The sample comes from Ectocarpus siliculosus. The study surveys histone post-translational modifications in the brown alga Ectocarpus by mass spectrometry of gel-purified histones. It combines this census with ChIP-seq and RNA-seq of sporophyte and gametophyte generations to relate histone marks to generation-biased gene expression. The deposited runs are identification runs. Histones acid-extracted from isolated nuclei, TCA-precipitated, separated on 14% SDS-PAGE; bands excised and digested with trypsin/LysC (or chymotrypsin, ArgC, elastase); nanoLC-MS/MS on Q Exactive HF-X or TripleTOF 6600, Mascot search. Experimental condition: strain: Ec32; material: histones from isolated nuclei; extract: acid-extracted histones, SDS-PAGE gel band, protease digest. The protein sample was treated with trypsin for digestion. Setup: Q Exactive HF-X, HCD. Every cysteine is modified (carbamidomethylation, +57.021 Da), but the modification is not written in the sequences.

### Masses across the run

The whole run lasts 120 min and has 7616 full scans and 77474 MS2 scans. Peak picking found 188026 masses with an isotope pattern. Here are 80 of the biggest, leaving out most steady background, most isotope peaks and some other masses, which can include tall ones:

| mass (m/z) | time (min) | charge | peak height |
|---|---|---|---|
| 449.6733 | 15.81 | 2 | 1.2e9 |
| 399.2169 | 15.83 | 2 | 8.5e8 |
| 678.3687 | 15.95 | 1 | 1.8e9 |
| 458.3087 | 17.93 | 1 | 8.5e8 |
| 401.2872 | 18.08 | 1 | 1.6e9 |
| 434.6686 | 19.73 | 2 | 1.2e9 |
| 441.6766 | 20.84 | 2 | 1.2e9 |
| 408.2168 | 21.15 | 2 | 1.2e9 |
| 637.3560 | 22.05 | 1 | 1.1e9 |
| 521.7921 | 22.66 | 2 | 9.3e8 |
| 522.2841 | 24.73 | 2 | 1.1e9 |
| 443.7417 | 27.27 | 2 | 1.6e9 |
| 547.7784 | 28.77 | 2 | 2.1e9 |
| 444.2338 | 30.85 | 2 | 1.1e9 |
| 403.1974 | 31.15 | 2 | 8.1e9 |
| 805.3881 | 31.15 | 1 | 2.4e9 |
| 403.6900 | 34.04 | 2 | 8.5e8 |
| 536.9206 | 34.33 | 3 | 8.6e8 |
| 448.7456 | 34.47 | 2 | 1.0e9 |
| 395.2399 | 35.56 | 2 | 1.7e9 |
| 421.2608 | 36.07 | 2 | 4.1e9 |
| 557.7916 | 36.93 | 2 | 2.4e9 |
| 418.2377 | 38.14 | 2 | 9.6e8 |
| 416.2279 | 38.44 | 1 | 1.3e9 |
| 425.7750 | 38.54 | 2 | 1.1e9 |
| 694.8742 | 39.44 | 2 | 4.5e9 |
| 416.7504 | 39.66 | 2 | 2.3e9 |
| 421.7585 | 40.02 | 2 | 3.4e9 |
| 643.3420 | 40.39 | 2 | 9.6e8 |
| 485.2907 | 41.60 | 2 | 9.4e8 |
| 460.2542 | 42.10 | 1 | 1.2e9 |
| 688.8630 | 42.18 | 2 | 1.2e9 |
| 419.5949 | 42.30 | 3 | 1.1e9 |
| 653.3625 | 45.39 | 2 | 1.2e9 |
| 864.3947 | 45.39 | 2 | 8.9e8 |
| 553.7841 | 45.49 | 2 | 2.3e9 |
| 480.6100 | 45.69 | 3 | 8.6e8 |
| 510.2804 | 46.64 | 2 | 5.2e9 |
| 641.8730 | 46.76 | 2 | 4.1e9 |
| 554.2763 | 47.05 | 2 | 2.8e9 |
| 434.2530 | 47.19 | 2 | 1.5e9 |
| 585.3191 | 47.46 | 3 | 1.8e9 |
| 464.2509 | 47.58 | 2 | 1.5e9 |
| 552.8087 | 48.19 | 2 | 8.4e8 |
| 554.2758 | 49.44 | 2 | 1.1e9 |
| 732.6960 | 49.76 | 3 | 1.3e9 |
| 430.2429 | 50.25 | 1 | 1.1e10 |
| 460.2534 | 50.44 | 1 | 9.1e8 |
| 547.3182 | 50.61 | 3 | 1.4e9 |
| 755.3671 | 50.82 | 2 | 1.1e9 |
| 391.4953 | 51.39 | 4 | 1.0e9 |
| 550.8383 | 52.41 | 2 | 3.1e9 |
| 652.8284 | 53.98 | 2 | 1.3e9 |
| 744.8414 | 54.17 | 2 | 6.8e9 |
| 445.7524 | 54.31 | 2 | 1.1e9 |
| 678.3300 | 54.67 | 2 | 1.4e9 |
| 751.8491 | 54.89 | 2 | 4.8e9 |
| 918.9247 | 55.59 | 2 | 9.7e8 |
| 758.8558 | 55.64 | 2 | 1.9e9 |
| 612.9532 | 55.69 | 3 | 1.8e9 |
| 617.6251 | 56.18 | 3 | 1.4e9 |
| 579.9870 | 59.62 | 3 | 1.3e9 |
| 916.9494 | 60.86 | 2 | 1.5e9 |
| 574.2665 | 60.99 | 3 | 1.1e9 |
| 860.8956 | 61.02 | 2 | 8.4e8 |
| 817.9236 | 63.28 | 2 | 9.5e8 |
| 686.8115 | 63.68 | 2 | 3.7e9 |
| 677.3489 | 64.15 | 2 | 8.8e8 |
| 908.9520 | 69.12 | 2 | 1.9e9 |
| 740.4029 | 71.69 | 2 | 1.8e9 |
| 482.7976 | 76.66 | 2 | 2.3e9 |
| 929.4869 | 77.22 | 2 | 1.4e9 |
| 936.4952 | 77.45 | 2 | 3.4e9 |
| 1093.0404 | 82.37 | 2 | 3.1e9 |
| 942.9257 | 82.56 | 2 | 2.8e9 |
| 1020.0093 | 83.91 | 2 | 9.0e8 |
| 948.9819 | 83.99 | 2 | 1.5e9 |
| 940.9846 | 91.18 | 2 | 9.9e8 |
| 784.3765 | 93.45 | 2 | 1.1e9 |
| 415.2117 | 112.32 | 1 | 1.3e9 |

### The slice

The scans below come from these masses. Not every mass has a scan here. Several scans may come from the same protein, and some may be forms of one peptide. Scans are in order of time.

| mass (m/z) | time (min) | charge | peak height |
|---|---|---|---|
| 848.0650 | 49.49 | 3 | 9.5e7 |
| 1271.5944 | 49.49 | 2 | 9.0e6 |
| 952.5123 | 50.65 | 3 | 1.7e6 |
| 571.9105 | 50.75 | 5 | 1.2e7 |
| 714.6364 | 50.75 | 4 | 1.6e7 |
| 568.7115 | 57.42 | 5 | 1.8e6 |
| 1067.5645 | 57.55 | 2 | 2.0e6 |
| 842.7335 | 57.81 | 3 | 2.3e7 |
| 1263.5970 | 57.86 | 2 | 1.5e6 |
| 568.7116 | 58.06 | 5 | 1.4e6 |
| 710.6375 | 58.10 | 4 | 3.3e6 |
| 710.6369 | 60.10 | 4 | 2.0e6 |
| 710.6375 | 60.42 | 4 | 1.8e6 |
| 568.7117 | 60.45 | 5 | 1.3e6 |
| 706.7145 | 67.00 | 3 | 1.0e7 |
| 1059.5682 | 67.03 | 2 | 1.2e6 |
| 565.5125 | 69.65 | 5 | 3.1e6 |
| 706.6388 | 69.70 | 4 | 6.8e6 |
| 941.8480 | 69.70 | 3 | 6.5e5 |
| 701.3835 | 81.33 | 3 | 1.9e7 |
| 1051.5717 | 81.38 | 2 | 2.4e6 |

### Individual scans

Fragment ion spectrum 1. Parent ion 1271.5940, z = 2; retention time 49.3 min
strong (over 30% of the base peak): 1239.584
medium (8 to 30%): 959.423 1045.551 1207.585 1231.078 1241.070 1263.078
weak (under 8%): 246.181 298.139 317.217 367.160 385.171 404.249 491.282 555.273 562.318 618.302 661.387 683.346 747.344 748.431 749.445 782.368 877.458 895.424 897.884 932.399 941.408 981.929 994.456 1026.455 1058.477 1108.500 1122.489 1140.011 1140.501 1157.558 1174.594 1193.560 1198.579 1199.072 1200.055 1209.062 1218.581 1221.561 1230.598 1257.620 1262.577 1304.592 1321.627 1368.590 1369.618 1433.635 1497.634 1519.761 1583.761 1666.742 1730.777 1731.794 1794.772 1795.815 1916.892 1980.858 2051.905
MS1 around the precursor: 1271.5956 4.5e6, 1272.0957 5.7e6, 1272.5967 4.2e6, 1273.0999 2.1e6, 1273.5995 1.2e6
Assignments: [(246.181, "y2"), (298.139, "b3-17"), (317.217, "y3"), (385.171, "int PAES"), (404.249, "y4"), (491.282, "y5"), (555.273, "int PAESVA"), (562.318, "y6"), (618.302, "b5"), (661.387, "y7"), (683.346, "b6-64"), (747.344, "b6"), (877.458, "y9"), (895.424, "b8-64"), (897.884, "b15^2"), (932.399, "b16-18^2"), (941.408, "b16^2"), (959.423, "b8"), (981.929, "b17-18^2"), (1026.455, "b18^2"), (1045.551, "y11"), (1122.489, "b9"), (1140.501, "b21-17^2"), (1157.558, "y12-17"), (1174.594, "y12"), (1193.560, "a10"), (1221.561, "b10"), (1239.584, "p-64^2"), (1262.577, "p-18^2"), (1263.078, "p-17^2"), (1304.592, "y13-17"), (1321.627, "y13"), (1368.590, "b11"), (1433.635, "b12-64"), (1497.634, "b12"), (1519.761, "y15-64"), (1583.761, "y15"), (1730.777, "b15-64"), (1731.794, "b15-64 iso1"), (1794.772, "b15"), (1980.858, "b17"), (2051.905, "b18")]
Best hit: NTVM(+15.99)REPDYVM(+15.99)EPAESVASSAVK, near certain, 99%

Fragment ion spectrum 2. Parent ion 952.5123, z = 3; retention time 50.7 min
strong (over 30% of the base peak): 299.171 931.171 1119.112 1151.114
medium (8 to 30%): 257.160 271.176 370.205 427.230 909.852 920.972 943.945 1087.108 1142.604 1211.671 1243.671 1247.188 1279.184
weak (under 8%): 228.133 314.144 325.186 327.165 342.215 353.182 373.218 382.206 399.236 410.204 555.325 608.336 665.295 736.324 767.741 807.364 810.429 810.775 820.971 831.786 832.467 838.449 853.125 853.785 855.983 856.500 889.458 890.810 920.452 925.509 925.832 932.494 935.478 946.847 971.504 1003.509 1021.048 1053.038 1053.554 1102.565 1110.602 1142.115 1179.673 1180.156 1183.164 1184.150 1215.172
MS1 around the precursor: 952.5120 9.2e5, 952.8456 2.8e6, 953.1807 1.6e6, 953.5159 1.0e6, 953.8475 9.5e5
Assignments: [(228.133, "int NI"), (257.160, "int AGK"), (271.176, "a3"), (299.171, "b3"), (342.215, "a4"), (353.182, "b4-17"), (370.205, "b4"), (373.218, "y3"), (399.236, "a5"), (410.204, "b5-17"), (427.230, "b5"), (555.325, "b6"), (608.336, "y10^2"), (853.125, "y23^3"), (946.847, "p-17^3"), (1003.509, "y17^2"), (1021.048, "y18-64^2"), (1053.038, "y18^2"), (1102.565, "y19^2"), (1119.112, "y20-64^2"), (1142.115, "y20-18^2"), (1142.604, "y20-17^2"), (1151.114, "y20^2"), (1211.671, "y22-64^2"), (1243.671, "y22^2"), (1247.188, "y23-64^2"), (1279.184, "y23^2")]
Best hit: ANIAGKPVVTATQM(+15.99)LESM(+15.99)IKNPRPTR, very likely, 90%

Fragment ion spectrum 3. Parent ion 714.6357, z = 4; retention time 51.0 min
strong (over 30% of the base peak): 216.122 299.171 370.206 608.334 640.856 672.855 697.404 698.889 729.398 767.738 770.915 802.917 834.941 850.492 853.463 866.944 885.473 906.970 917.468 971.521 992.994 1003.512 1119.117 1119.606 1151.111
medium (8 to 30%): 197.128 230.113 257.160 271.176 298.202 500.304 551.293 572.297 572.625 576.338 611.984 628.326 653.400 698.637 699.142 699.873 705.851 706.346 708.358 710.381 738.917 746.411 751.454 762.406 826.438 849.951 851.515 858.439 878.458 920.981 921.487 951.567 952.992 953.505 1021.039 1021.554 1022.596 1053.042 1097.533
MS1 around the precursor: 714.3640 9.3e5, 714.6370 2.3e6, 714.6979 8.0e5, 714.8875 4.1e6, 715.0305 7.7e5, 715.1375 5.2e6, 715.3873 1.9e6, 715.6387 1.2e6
The same neutral mass as scan 2, in a different charge state and at about the same time. Recurring here: that scan's b3, b4, y10^2, y17^2, y18^2 and y20^2.
Assignments: [(197.128, "int PV"), (230.113, "int TQ"), (257.160, "int AGK"), (271.176, "a3"), (299.171, "b3"), (370.206, "b4"), (576.338, "y10-64^2"), (608.334, "y10^2"), (611.984, "y15^3"), (640.856, "y11-64^2"), (672.855, "y11^2"), (698.637, "p-64^4"), (698.889, "p-64^4 iso1"), (699.142, "p-64^4 iso2"), (699.873, "b14^2"), (710.381, "p-17^4"), (729.398, "y12^2"), (751.454, "b8"), (767.738, "y20^3"), (770.915, "y13-64^2"), (802.917, "y13^2"), (834.941, "y14-64^2"), (850.492, "y7-18"), (858.439, "y14-17^2"), (866.944, "y14^2"), (885.473, "y15-64^2"), (917.468, "y15^2"), (920.981, "y16-64^2"), (921.487, "y16-64^2 iso1"), (951.567, "b10"), (952.992, "y16^2"), (1003.512, "y17^2"), (1021.039, "y18-64^2"), (1022.596, "b11"), (1053.042, "y18^2"), (1151.111, "y20^2")]
Best hit: ANIAGKPVVTATQM(+15.99)LESM(+15.99)IKNPRPTR, very likely, 90%

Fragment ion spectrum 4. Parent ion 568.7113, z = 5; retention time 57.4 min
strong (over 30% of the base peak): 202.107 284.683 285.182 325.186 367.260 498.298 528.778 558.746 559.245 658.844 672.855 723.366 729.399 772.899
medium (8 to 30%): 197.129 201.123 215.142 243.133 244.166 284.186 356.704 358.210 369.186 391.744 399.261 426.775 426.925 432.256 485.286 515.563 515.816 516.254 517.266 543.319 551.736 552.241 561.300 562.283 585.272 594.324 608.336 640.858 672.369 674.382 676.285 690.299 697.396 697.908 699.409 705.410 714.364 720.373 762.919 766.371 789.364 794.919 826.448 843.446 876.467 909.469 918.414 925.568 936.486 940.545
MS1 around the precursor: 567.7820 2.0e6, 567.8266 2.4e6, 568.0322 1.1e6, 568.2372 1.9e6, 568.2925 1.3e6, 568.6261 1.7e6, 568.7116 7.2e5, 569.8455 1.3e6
Relative to scan 3, the neutral mass is about 15.99 Da lighter. The peaks in common include that scan's y10^2, y11^2 and y12^2. Moved by the same mass, divided by the ion's charge: that scan's y13^2 to 794.919, y15^2 to 909.469.
Assignments: [(608.336, "y10^2"), (640.858, "y11-64^2"), (672.855, "y11^2"), (697.396, "y12-64^2"), (729.399, "y12^2"), (762.919, "y13-64^2"), (794.919, "y13^2"), (909.469, "y15^2"), (936.486, "y16-17^2")]
Best hit: ANIAGKPVVTATQMLESM(+15.99)IKNPRPTR, toss-up, 60%

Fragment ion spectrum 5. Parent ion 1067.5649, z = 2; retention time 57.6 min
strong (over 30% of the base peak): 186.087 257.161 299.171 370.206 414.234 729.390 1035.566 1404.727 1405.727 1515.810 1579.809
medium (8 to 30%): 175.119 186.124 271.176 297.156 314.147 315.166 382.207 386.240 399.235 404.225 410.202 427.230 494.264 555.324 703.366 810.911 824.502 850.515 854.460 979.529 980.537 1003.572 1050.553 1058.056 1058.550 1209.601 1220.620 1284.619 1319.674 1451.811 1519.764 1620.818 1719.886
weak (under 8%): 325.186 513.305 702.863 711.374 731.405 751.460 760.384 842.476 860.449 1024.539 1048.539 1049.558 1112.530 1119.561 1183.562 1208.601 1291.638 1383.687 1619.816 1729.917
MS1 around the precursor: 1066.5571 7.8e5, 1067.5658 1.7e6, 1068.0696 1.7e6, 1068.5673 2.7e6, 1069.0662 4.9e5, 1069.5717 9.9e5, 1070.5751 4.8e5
Relative to scan 2, the neutral mass is about 721.40 Da lighter. The peaks in common include scan 2's b3, b4, b5 and b6.
Assignments: [(186.087, "b2"), (257.161, "int AGK"), (271.176, "a3"), (299.171, "b3"), (370.206, "b4"), (399.235, "a5"), (410.202, "b5-17"), (427.230, "b5"), (494.264, "y4"), (555.324, "b6"), (850.515, "b9"), (854.460, "y15^2"), (1035.566, "p-64^2"), (1048.539, "y9-64"), (1112.530, "y9"), (1183.562, "y10"), (1220.620, "y11-64"), (1284.619, "y11"), (1383.687, "y12"), (1515.810, "y14-64"), (1579.809, "y14")]
Best hit: ANIAGKPVVTATQM(+15.99)LESM(+15.99)IK, near certain, 99%

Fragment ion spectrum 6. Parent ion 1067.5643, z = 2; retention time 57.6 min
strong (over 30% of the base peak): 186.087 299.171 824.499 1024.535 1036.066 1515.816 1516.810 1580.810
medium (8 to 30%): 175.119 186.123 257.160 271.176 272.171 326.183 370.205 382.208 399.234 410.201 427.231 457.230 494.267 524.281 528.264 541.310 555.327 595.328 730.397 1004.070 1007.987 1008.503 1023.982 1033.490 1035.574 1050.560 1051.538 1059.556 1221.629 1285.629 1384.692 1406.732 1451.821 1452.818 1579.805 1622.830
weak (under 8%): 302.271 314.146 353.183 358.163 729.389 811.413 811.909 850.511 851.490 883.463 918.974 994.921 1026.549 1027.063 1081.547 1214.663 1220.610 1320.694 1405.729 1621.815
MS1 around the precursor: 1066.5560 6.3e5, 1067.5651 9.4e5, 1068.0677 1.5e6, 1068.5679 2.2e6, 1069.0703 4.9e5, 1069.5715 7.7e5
The same precursor as scan 5 and at about the same time. The peaks in common include scan 5's b2, b3, b4, b5, b6, b9, y4 and y14.
Assignments: [(186.087, "b2"), (257.160, "int AGK"), (271.176, "a3"), (299.171, "b3"), (353.183, "b4-17"), (370.205, "b4"), (399.234, "a5"), (410.201, "b5-17"), (427.231, "b5"), (494.267, "y4"), (555.327, "b6"), (850.511, "b9"), (1515.816, "y14-64"), (1579.805, "y14"), (1622.830, "b16-18")]
Best hit: ANIAGKPVVTATQM(+15.99)LESM(+15.99)IK, very likely, 90%

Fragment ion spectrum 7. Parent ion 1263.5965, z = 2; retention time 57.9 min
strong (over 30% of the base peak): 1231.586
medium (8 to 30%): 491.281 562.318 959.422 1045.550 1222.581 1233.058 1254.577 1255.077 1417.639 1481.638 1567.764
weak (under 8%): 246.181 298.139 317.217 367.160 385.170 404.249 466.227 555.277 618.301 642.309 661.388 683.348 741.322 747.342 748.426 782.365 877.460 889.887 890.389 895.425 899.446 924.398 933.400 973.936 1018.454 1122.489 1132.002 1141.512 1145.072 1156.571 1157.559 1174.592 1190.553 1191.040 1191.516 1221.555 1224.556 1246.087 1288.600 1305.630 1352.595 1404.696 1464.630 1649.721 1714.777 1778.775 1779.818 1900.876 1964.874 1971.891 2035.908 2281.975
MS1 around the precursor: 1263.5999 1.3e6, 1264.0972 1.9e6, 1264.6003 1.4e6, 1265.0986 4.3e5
Relative to scan 1, the neutral mass is about 15.99 Da lighter. The peaks in common include scan 1's y3, y4, y5, y6, y7, y9, y11 and y12. Moved by the same mass, divided by the ion's charge: that scan's b11 to 1352.595, b12 to 1481.638, b15 to 1778.775, b15^2 to 889.887, b16^2 to 933.400.
Assignments: [(246.181, "y2"), (298.139, "b3-17"), (317.217, "y3"), (385.170, "int PAES"), (404.249, "y4"), (491.281, "y5"), (555.277, "int PAESVA"), (562.318, "y6"), (618.301, "b5"), (661.388, "y7"), (683.348, "b6-64"), (741.322, "b12^2"), (747.342, "b6"), (877.460, "y9"), (889.887, "b15^2"), (890.389, "b15^2 iso1"), (895.425, "b8-64"), (924.398, "b16-18^2"), (933.400, "b16^2"), (959.422, "b8"), (973.936, "b17-18^2"), (1018.454, "b18^2"), (1045.550, "y11"), (1122.489, "b9"), (1132.002, "b21-18^2"), (1157.559, "y12-17"), (1174.592, "y12"), (1221.555, "b10"), (1231.586, "p-64^2"), (1254.577, "p-18^2"), (1255.077, "p-17^2"), (1288.600, "y13-17"), (1305.630, "y13"), (1352.595, "b11"), (1404.696, "y14"), (1417.639, "b12-64"), (1481.638, "b12"), (1567.764, "y15"), (1649.721, "b14"), (1714.777, "b15-64"), (1778.775, "b15"), (1900.876, "b17-64"), (1964.874, "b17"), (2035.908, "b18")]
Best hit: NTVM(+15.99)REPDYVMEPAESVASSAVK, near certain, 99%

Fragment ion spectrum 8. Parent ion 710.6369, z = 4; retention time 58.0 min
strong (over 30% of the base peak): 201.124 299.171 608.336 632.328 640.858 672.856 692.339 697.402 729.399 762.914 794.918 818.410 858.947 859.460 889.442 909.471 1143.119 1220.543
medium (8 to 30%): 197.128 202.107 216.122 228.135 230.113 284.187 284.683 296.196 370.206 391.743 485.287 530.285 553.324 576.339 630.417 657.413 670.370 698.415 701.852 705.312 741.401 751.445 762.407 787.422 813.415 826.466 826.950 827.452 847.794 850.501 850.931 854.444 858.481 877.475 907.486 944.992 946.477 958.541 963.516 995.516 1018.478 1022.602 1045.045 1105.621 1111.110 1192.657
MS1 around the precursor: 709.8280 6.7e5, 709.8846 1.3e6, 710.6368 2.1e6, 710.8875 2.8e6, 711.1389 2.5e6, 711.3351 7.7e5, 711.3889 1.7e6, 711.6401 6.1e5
Compared with scan 3, the neutral mass is about 16.00 Da lighter. The peaks in common include scan 3's b3, b4, b8, b11, y10^2, y11^2 and y12^2. Moved by the same mass, divided by the ion's charge: that scan's y13^2 to 794.918, y14^2 to 858.947, y15^2 to 909.471, y16^2 to 944.992, y17^2 to 995.516.
Assignments: [(197.128, "int PV"), (201.124, "int VT"), (228.135, "int NI"), (230.113, "int TQ"), (296.196, "int PVV"), (299.171, "b3"), (370.206, "b4"), (530.285, "y13^3"), (553.324, "b12-18^2"), (576.339, "y10-64^2"), (608.336, "y10^2"), (640.858, "y11-64^2"), (672.856, "y11^2"), (697.402, "y12-64^2"), (729.399, "y12^2"), (751.445, "b8"), (762.407, "y20^3"), (794.918, "y13^2"), (826.950, "y14-64^2"), (827.452, "y14-64^2 iso1"), (847.794, "y23^3"), (858.947, "y14^2"), (877.475, "y15-64^2"), (909.471, "y15^2"), (944.992, "y16^2"), (963.516, "y17-64^2"), (995.516, "y17^2"), (1022.602, "b11"), (1045.045, "y18^2"), (1111.110, "y20-64^2"), (1143.119, "y20^2")]
Best hit: ANIAGKPVVTATQMLESM(+15.99)IKNPRPTR, very likely, 90%

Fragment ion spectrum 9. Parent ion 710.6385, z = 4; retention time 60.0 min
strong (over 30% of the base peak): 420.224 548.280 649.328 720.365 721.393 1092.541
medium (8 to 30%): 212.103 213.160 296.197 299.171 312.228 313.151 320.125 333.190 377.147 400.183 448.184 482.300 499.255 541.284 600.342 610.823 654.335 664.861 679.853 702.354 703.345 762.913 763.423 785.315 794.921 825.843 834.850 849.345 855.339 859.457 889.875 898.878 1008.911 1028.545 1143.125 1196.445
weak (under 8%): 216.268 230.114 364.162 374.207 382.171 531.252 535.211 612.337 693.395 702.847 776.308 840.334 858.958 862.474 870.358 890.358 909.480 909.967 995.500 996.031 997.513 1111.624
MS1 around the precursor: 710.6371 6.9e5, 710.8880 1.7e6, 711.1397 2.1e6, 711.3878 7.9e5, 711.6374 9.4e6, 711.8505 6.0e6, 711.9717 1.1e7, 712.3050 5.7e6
Same precursor as scan 8, but 2 min later. A modification may sit on another residue here, which would move the fragments between the two sites. Recurring here: scan 8's b3, y13^2, y14^2, y15^2, y17^2 and y20^2.
Assignments: [(299.171, "b3"), (482.300, "y8-18^2"), (600.342, "y10^2"), (664.861, "y11^2"), (721.393, "y12^2"), (794.921, "y13^2"), (858.958, "y14^2"), (859.457, "y14^2 iso1"), (909.480, "y15^2"), (995.500, "y17^2"), (1143.125, "y20^2")]
Best hit: ANIAGKPVVTATQM(+15.99)LESMIKNPRPTR, very likely, 90%

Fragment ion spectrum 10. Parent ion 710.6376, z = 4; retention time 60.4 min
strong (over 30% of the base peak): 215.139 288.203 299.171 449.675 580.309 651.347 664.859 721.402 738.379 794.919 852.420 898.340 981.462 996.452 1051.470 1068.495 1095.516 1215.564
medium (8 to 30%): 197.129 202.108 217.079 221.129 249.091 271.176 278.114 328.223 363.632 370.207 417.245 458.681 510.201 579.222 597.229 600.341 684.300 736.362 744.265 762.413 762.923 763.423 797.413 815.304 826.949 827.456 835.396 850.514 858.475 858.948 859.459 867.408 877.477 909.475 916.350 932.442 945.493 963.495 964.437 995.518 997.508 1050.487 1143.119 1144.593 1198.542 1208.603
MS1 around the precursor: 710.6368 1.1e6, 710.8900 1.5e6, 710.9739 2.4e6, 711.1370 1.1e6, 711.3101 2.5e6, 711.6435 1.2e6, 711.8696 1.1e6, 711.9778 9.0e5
The same precursor as scan 8, but 2 min later. A modification may sit on another residue here, which would move the fragments between the two sites. Shared peaks include that scan's b3, b4, y13^2, y14^2, y15^2, y17^2, y20^2 and y20^3.
Assignments: [(271.176, "a3"), (299.171, "b3"), (370.207, "b4"), (417.245, "b9-17^2"), (600.341, "y10^2"), (664.859, "y11^2"), (721.402, "y12^2"), (762.413, "y20^3"), (762.923, "y13-64^2"), (763.423, "y13-64^2 iso1"), (794.919, "y13^2"), (826.949, "y14-64^2"), (827.456, "y14-64^2 iso1"), (850.514, "b9"), (858.948, "y14^2"), (877.477, "y15-64^2"), (909.475, "y15^2"), (995.518, "y17^2"), (1143.119, "y20^2")]
Best hit: ANIAGKPVVTATQM(+15.99)LESMIKNPRPTR, very likely, 90%
Another precursor seems to contribute: M(+15.99)TFNSM(+15.99)ATFSENSAYELR, 3+, precursor 710.97. Ions: b2 249.091, y2 288.203, b4 510.201, y4 580.309, y5 651.347, y6 738.379, b6 744.265, b7 815.304, y7 852.420, b8 916.350, y8 981.462, y9 1068.495, y10 1215.564

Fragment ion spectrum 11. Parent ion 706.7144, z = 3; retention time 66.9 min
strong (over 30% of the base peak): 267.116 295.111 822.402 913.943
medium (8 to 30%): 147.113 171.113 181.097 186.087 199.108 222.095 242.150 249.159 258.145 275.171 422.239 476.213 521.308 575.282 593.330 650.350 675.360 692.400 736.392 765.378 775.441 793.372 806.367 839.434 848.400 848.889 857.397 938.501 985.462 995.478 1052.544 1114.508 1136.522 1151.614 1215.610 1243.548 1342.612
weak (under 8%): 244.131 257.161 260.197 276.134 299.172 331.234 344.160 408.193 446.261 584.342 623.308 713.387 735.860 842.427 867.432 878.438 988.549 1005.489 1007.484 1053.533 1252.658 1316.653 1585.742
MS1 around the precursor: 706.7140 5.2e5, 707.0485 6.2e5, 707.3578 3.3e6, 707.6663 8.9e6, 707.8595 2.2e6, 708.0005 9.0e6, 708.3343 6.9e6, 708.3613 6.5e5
Assignments: [(147.113, "y1"), (186.087, "b2"), (260.197, "y2"), (299.172, "b3"), (575.282, "y10-18^2"), (623.308, "y5"), (736.392, "y6"), (867.432, "y7")]
Best hit: ANIAGKPVVTATQMLESM(+15.99)IK, very likely, 90%
Another precursor seems to contribute: MYIQDKVEEYGDEVFQK, 3+, precursor 707.67. Ions: y2 275.171, b2 295.111, b3 408.193, y3 422.239, y4 521.308, y5 650.350, y6 765.378, y7 822.402, y8 985.462, b8 1007.484, y9 1114.508, y10 1243.548, y11 1342.612, y13 1585.742

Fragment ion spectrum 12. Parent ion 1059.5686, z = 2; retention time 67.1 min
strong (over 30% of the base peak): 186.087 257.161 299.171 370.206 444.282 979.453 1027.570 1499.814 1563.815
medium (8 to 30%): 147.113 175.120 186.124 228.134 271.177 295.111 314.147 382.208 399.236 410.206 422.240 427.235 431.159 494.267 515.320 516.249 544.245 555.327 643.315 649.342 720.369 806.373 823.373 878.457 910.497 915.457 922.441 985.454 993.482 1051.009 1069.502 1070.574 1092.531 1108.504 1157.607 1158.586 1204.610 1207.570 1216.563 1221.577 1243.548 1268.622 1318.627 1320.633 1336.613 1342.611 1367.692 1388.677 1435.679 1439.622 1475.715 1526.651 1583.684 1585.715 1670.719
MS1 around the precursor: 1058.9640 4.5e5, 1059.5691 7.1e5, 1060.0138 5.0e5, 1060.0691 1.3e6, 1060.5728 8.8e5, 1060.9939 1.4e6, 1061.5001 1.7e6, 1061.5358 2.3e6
Same neutral mass as scan 11, at another charge and at about the same time. Recurring here: scan 11's b2, b3 and y1.
Assignments: [(147.113, "y1"), (186.087, "b2"), (257.161, "int AGK"), (271.177, "a3"), (299.171, "b3"), (370.206, "b4"), (399.236, "a5"), (410.206, "b5-17"), (427.235, "b5"), (494.267, "y4"), (555.327, "b6"), (910.497, "y17^2"), (1027.570, "p-64^2"), (1268.622, "y11"), (1367.692, "y12"), (1499.814, "y14-64"), (1563.815, "y14")]
Best hit: ANIAGKPVVTATQMLESM(+15.99)IK, very likely, 85%

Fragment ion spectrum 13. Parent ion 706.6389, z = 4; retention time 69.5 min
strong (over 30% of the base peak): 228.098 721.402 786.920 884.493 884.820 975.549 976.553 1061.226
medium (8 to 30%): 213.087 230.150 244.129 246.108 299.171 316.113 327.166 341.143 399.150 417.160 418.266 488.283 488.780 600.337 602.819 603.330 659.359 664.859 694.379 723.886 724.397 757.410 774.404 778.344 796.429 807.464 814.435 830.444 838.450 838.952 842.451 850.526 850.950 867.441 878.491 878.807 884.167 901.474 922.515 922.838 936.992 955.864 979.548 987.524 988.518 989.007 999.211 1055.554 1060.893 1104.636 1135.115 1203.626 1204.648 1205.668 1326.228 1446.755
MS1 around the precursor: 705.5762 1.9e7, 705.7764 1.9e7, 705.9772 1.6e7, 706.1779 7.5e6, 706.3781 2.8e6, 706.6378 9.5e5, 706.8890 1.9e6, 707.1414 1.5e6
Compared with scan 8, this peptide measures about 15.99 Da lighter. Shared peaks include scan 8's b3. Shifted by that mass, divided by the ion's charge: that scan's y10^2 to 600.337, y11^2 to 664.859, y12^2 to 721.402, y13^2 to 786.920, y14^2 to 850.950.
Assignments: [(299.171, "b3"), (600.337, "y10^2"), (664.859, "y11^2"), (721.402, "y12^2"), (786.920, "y13^2"), (850.950, "y14^2"), (901.474, "y15^2"), (936.992, "y16^2"), (987.524, "y17^2"), (1135.115, "y20^2")]
Best hit: ANIAGKPVVTATQMLESMIKNPRPTR, very likely, 90%

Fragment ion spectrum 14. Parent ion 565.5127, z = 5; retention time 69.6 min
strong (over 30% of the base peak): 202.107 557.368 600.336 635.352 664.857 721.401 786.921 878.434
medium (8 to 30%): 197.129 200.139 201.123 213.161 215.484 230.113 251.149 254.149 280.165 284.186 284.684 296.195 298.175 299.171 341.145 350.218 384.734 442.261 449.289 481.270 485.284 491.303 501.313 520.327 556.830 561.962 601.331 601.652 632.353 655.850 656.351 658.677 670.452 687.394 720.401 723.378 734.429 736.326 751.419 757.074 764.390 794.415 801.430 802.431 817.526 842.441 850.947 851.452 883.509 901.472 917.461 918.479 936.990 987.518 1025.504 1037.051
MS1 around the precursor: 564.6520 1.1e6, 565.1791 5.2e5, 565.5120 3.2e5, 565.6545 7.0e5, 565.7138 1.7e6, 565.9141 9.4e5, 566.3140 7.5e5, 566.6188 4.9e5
Same neutral mass as scan 13, at another charge and at about the same time. The peaks in common include that scan's y10^2, y11^2, y12^2, y13^2, y14^2, y15^2, y16^2 and y17^2.
Assignments: [(197.129, "int PV"), (201.123, "int VT"), (230.113, "int TQ"), (296.195, "int PVV"), (299.171, "b3"), (481.270, "y12^3"), (491.303, "y8^2"), (600.336, "y10^2"), (635.352, "b7-17"), (655.850, "y11-18^2"), (656.351, "y11-17^2"), (658.677, "y17^3"), (664.857, "y11^2"), (721.401, "y12^2"), (757.074, "y20^3"), (786.921, "y13^2"), (842.441, "y14-17^2"), (850.947, "y14^2"), (851.452, "y14^2 iso1"), (901.472, "y15^2"), (936.990, "y16^2"), (987.518, "y17^2"), (1037.051, "y18^2")]
Best hit: ANIAGKPVVTATQMLESMIKNPRPTR, near certain, 99%

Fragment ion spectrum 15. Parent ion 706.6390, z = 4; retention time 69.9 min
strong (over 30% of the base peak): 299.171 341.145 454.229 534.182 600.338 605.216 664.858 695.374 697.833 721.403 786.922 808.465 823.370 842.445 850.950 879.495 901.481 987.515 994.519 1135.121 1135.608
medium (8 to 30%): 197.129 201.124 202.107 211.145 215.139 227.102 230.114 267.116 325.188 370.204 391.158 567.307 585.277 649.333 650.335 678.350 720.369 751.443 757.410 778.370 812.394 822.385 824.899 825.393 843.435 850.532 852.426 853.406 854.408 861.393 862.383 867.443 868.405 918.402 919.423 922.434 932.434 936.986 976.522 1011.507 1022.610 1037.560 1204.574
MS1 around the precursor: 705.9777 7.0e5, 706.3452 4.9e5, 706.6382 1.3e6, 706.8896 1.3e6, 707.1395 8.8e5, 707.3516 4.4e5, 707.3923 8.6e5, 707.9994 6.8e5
The same neutral mass as scan 14, in a different charge state and at about the same time. The peaks in common include scan 14's y10^2, y11^2, y12^2, y13^2, y14^2, y15^2, y16^2 and y17^2.
Assignments: [(299.171, "b3"), (370.204, "b4"), (600.338, "y10^2"), (664.858, "y11^2"), (695.374, "b20^3"), (721.403, "y12^2"), (751.443, "b8"), (786.922, "y13^2"), (842.445, "y23^3"), (850.950, "y14^2"), (901.481, "y15^2"), (936.986, "y16^2"), (987.515, "y17^2"), (1022.610, "b11"), (1135.121, "y20^2")]
Best hit: ANIAGKPVVTATQMLESMIKNPRPTR, near certain, 99%

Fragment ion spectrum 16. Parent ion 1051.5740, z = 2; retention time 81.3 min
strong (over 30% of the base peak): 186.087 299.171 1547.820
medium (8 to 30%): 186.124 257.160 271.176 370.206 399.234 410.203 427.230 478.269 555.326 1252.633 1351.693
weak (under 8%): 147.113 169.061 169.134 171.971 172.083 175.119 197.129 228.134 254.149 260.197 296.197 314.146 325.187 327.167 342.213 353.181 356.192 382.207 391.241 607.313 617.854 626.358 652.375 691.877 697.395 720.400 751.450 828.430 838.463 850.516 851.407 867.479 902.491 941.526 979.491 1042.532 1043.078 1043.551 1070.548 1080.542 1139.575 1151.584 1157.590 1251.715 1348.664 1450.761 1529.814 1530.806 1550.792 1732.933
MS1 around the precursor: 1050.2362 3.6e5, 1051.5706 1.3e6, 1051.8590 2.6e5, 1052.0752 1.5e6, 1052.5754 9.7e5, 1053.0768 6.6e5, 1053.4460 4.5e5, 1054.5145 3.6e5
Against scan 11, the neutral mass is about 15.99 Da lighter. Recurring here: that scan's b2, b3, y1 and y2. Shifted by that mass: scan 11's y5 to 607.313, y6 to 720.400.
Assignments: [(147.113, "y1"), (169.061, "b2-17"), (169.134, "int PV-28"), (186.087, "b2"), (186.124, "int GK"), (197.129, "int PV"), (228.134, "int NI"), (257.160, "int AGK"), (260.197, "y2"), (271.176, "a3"), (296.197, "int PVV"), (299.171, "b3"), (342.213, "a4"), (353.181, "b4-17"), (356.192, "int NIAG"), (370.206, "b4"), (391.241, "y3"), (399.234, "a5"), (410.203, "b5-17"), (427.230, "b5"), (478.269, "y4"), (555.326, "b6"), (607.313, "y5"), (626.358, "b13^2"), (652.375, "b7"), (691.877, "b14^2"), (720.400, "y6"), (751.450, "b8"), (838.463, "y15^2"), (850.516, "b9"), (902.491, "y17^2"), (979.491, "y8"), (1080.542, "y9"), (1151.584, "y10"), (1251.715, "b13"), (1252.633, "y11"), (1351.693, "y12"), (1450.761, "y13"), (1529.814, "y14-18"), (1530.806, "y14-17"), (1547.820, "y14"), (1732.933, "y16")]
Best hit: ANIAGKPVVTATQMLESMIK, near certain, 99%

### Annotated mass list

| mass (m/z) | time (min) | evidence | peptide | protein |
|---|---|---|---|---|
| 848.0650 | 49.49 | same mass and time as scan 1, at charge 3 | NTVM(+15.99)REPDYVM(+15.99)EPAESVASSAVK | Pyruvate kinase (D7FYR2) |
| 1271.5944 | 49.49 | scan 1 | NTVM(+15.99)REPDYVM(+15.99)EPAESVASSAVK | Pyruvate kinase (D7FYR2) |
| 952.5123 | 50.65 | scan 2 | ANIAGKPVVTATQM(+15.99)LESM(+15.99)IKNPRPTR | Pyruvate kinase (D7FYR2) |
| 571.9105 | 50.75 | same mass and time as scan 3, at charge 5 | ANIAGKPVVTATQM(+15.99)LESM(+15.99)IKNPRPTR | Pyruvate kinase (D7FYR2) |
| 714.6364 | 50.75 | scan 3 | ANIAGKPVVTATQM(+15.99)LESM(+15.99)IKNPRPTR | Pyruvate kinase (D7FYR2) |
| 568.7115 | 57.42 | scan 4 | ANIAGKPVVTATQMLESM(+15.99)IKNPRPTR (uncertain) | Pyruvate kinase (D7FYR2), if the peptide is right |
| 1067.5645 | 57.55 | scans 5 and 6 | ANIAGKPVVTATQM(+15.99)LESM(+15.99)IK | Pyruvate kinase (D7FYR2) |
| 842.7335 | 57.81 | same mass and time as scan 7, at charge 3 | NTVM(+15.99)REPDYVMEPAESVASSAVK | Pyruvate kinase (D7FYR2) |
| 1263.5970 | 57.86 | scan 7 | NTVM(+15.99)REPDYVMEPAESVASSAVK | Pyruvate kinase (D7FYR2) |
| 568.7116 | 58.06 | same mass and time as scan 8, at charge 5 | ANIAGKPVVTATQMLESM(+15.99)IKNPRPTR | Pyruvate kinase (D7FYR2) |
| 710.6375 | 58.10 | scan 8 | ANIAGKPVVTATQMLESM(+15.99)IKNPRPTR | Pyruvate kinase (D7FYR2) |
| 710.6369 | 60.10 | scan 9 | ANIAGKPVVTATQM(+15.99)LESMIKNPRPTR | Pyruvate kinase (D7FYR2) |
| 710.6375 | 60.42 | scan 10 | ANIAGKPVVTATQM(+15.99)LESMIKNPRPTR | Pyruvate kinase (D7FYR2) |
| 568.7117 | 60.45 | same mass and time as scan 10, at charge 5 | ANIAGKPVVTATQM(+15.99)LESMIKNPRPTR | Pyruvate kinase (D7FYR2) |
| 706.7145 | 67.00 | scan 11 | ANIAGKPVVTATQMLESM(+15.99)IK | Pyruvate kinase (D7FYR2) |
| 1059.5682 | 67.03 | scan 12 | ANIAGKPVVTATQMLESM(+15.99)IK | Pyruvate kinase (D7FYR2) |
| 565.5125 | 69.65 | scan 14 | ANIAGKPVVTATQMLESMIKNPRPTR | Pyruvate kinase (D7FYR2) |
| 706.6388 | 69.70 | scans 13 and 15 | ANIAGKPVVTATQMLESMIKNPRPTR | Pyruvate kinase (D7FYR2) |
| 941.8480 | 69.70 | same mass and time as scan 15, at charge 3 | ANIAGKPVVTATQMLESMIKNPRPTR | Pyruvate kinase (D7FYR2) |
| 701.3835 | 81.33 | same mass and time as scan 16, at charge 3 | ANIAGKPVVTATQMLESMIK | Pyruvate kinase (D7FYR2) |
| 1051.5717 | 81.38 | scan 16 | ANIAGKPVVTATQMLESMIK | Pyruvate kinase (D7FYR2) |

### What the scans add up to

- Scans 1, 2, 3, 5, 6, 7, 8, 9, 10, 11, 12, 13, 14, 15 and 16: 3 peptides of Pyruvate kinase (Esi_0349_0012, D7FYR2). These scans cover residues 290-315 and 373-395 of its 504 residues. Scan 4 may belong here too.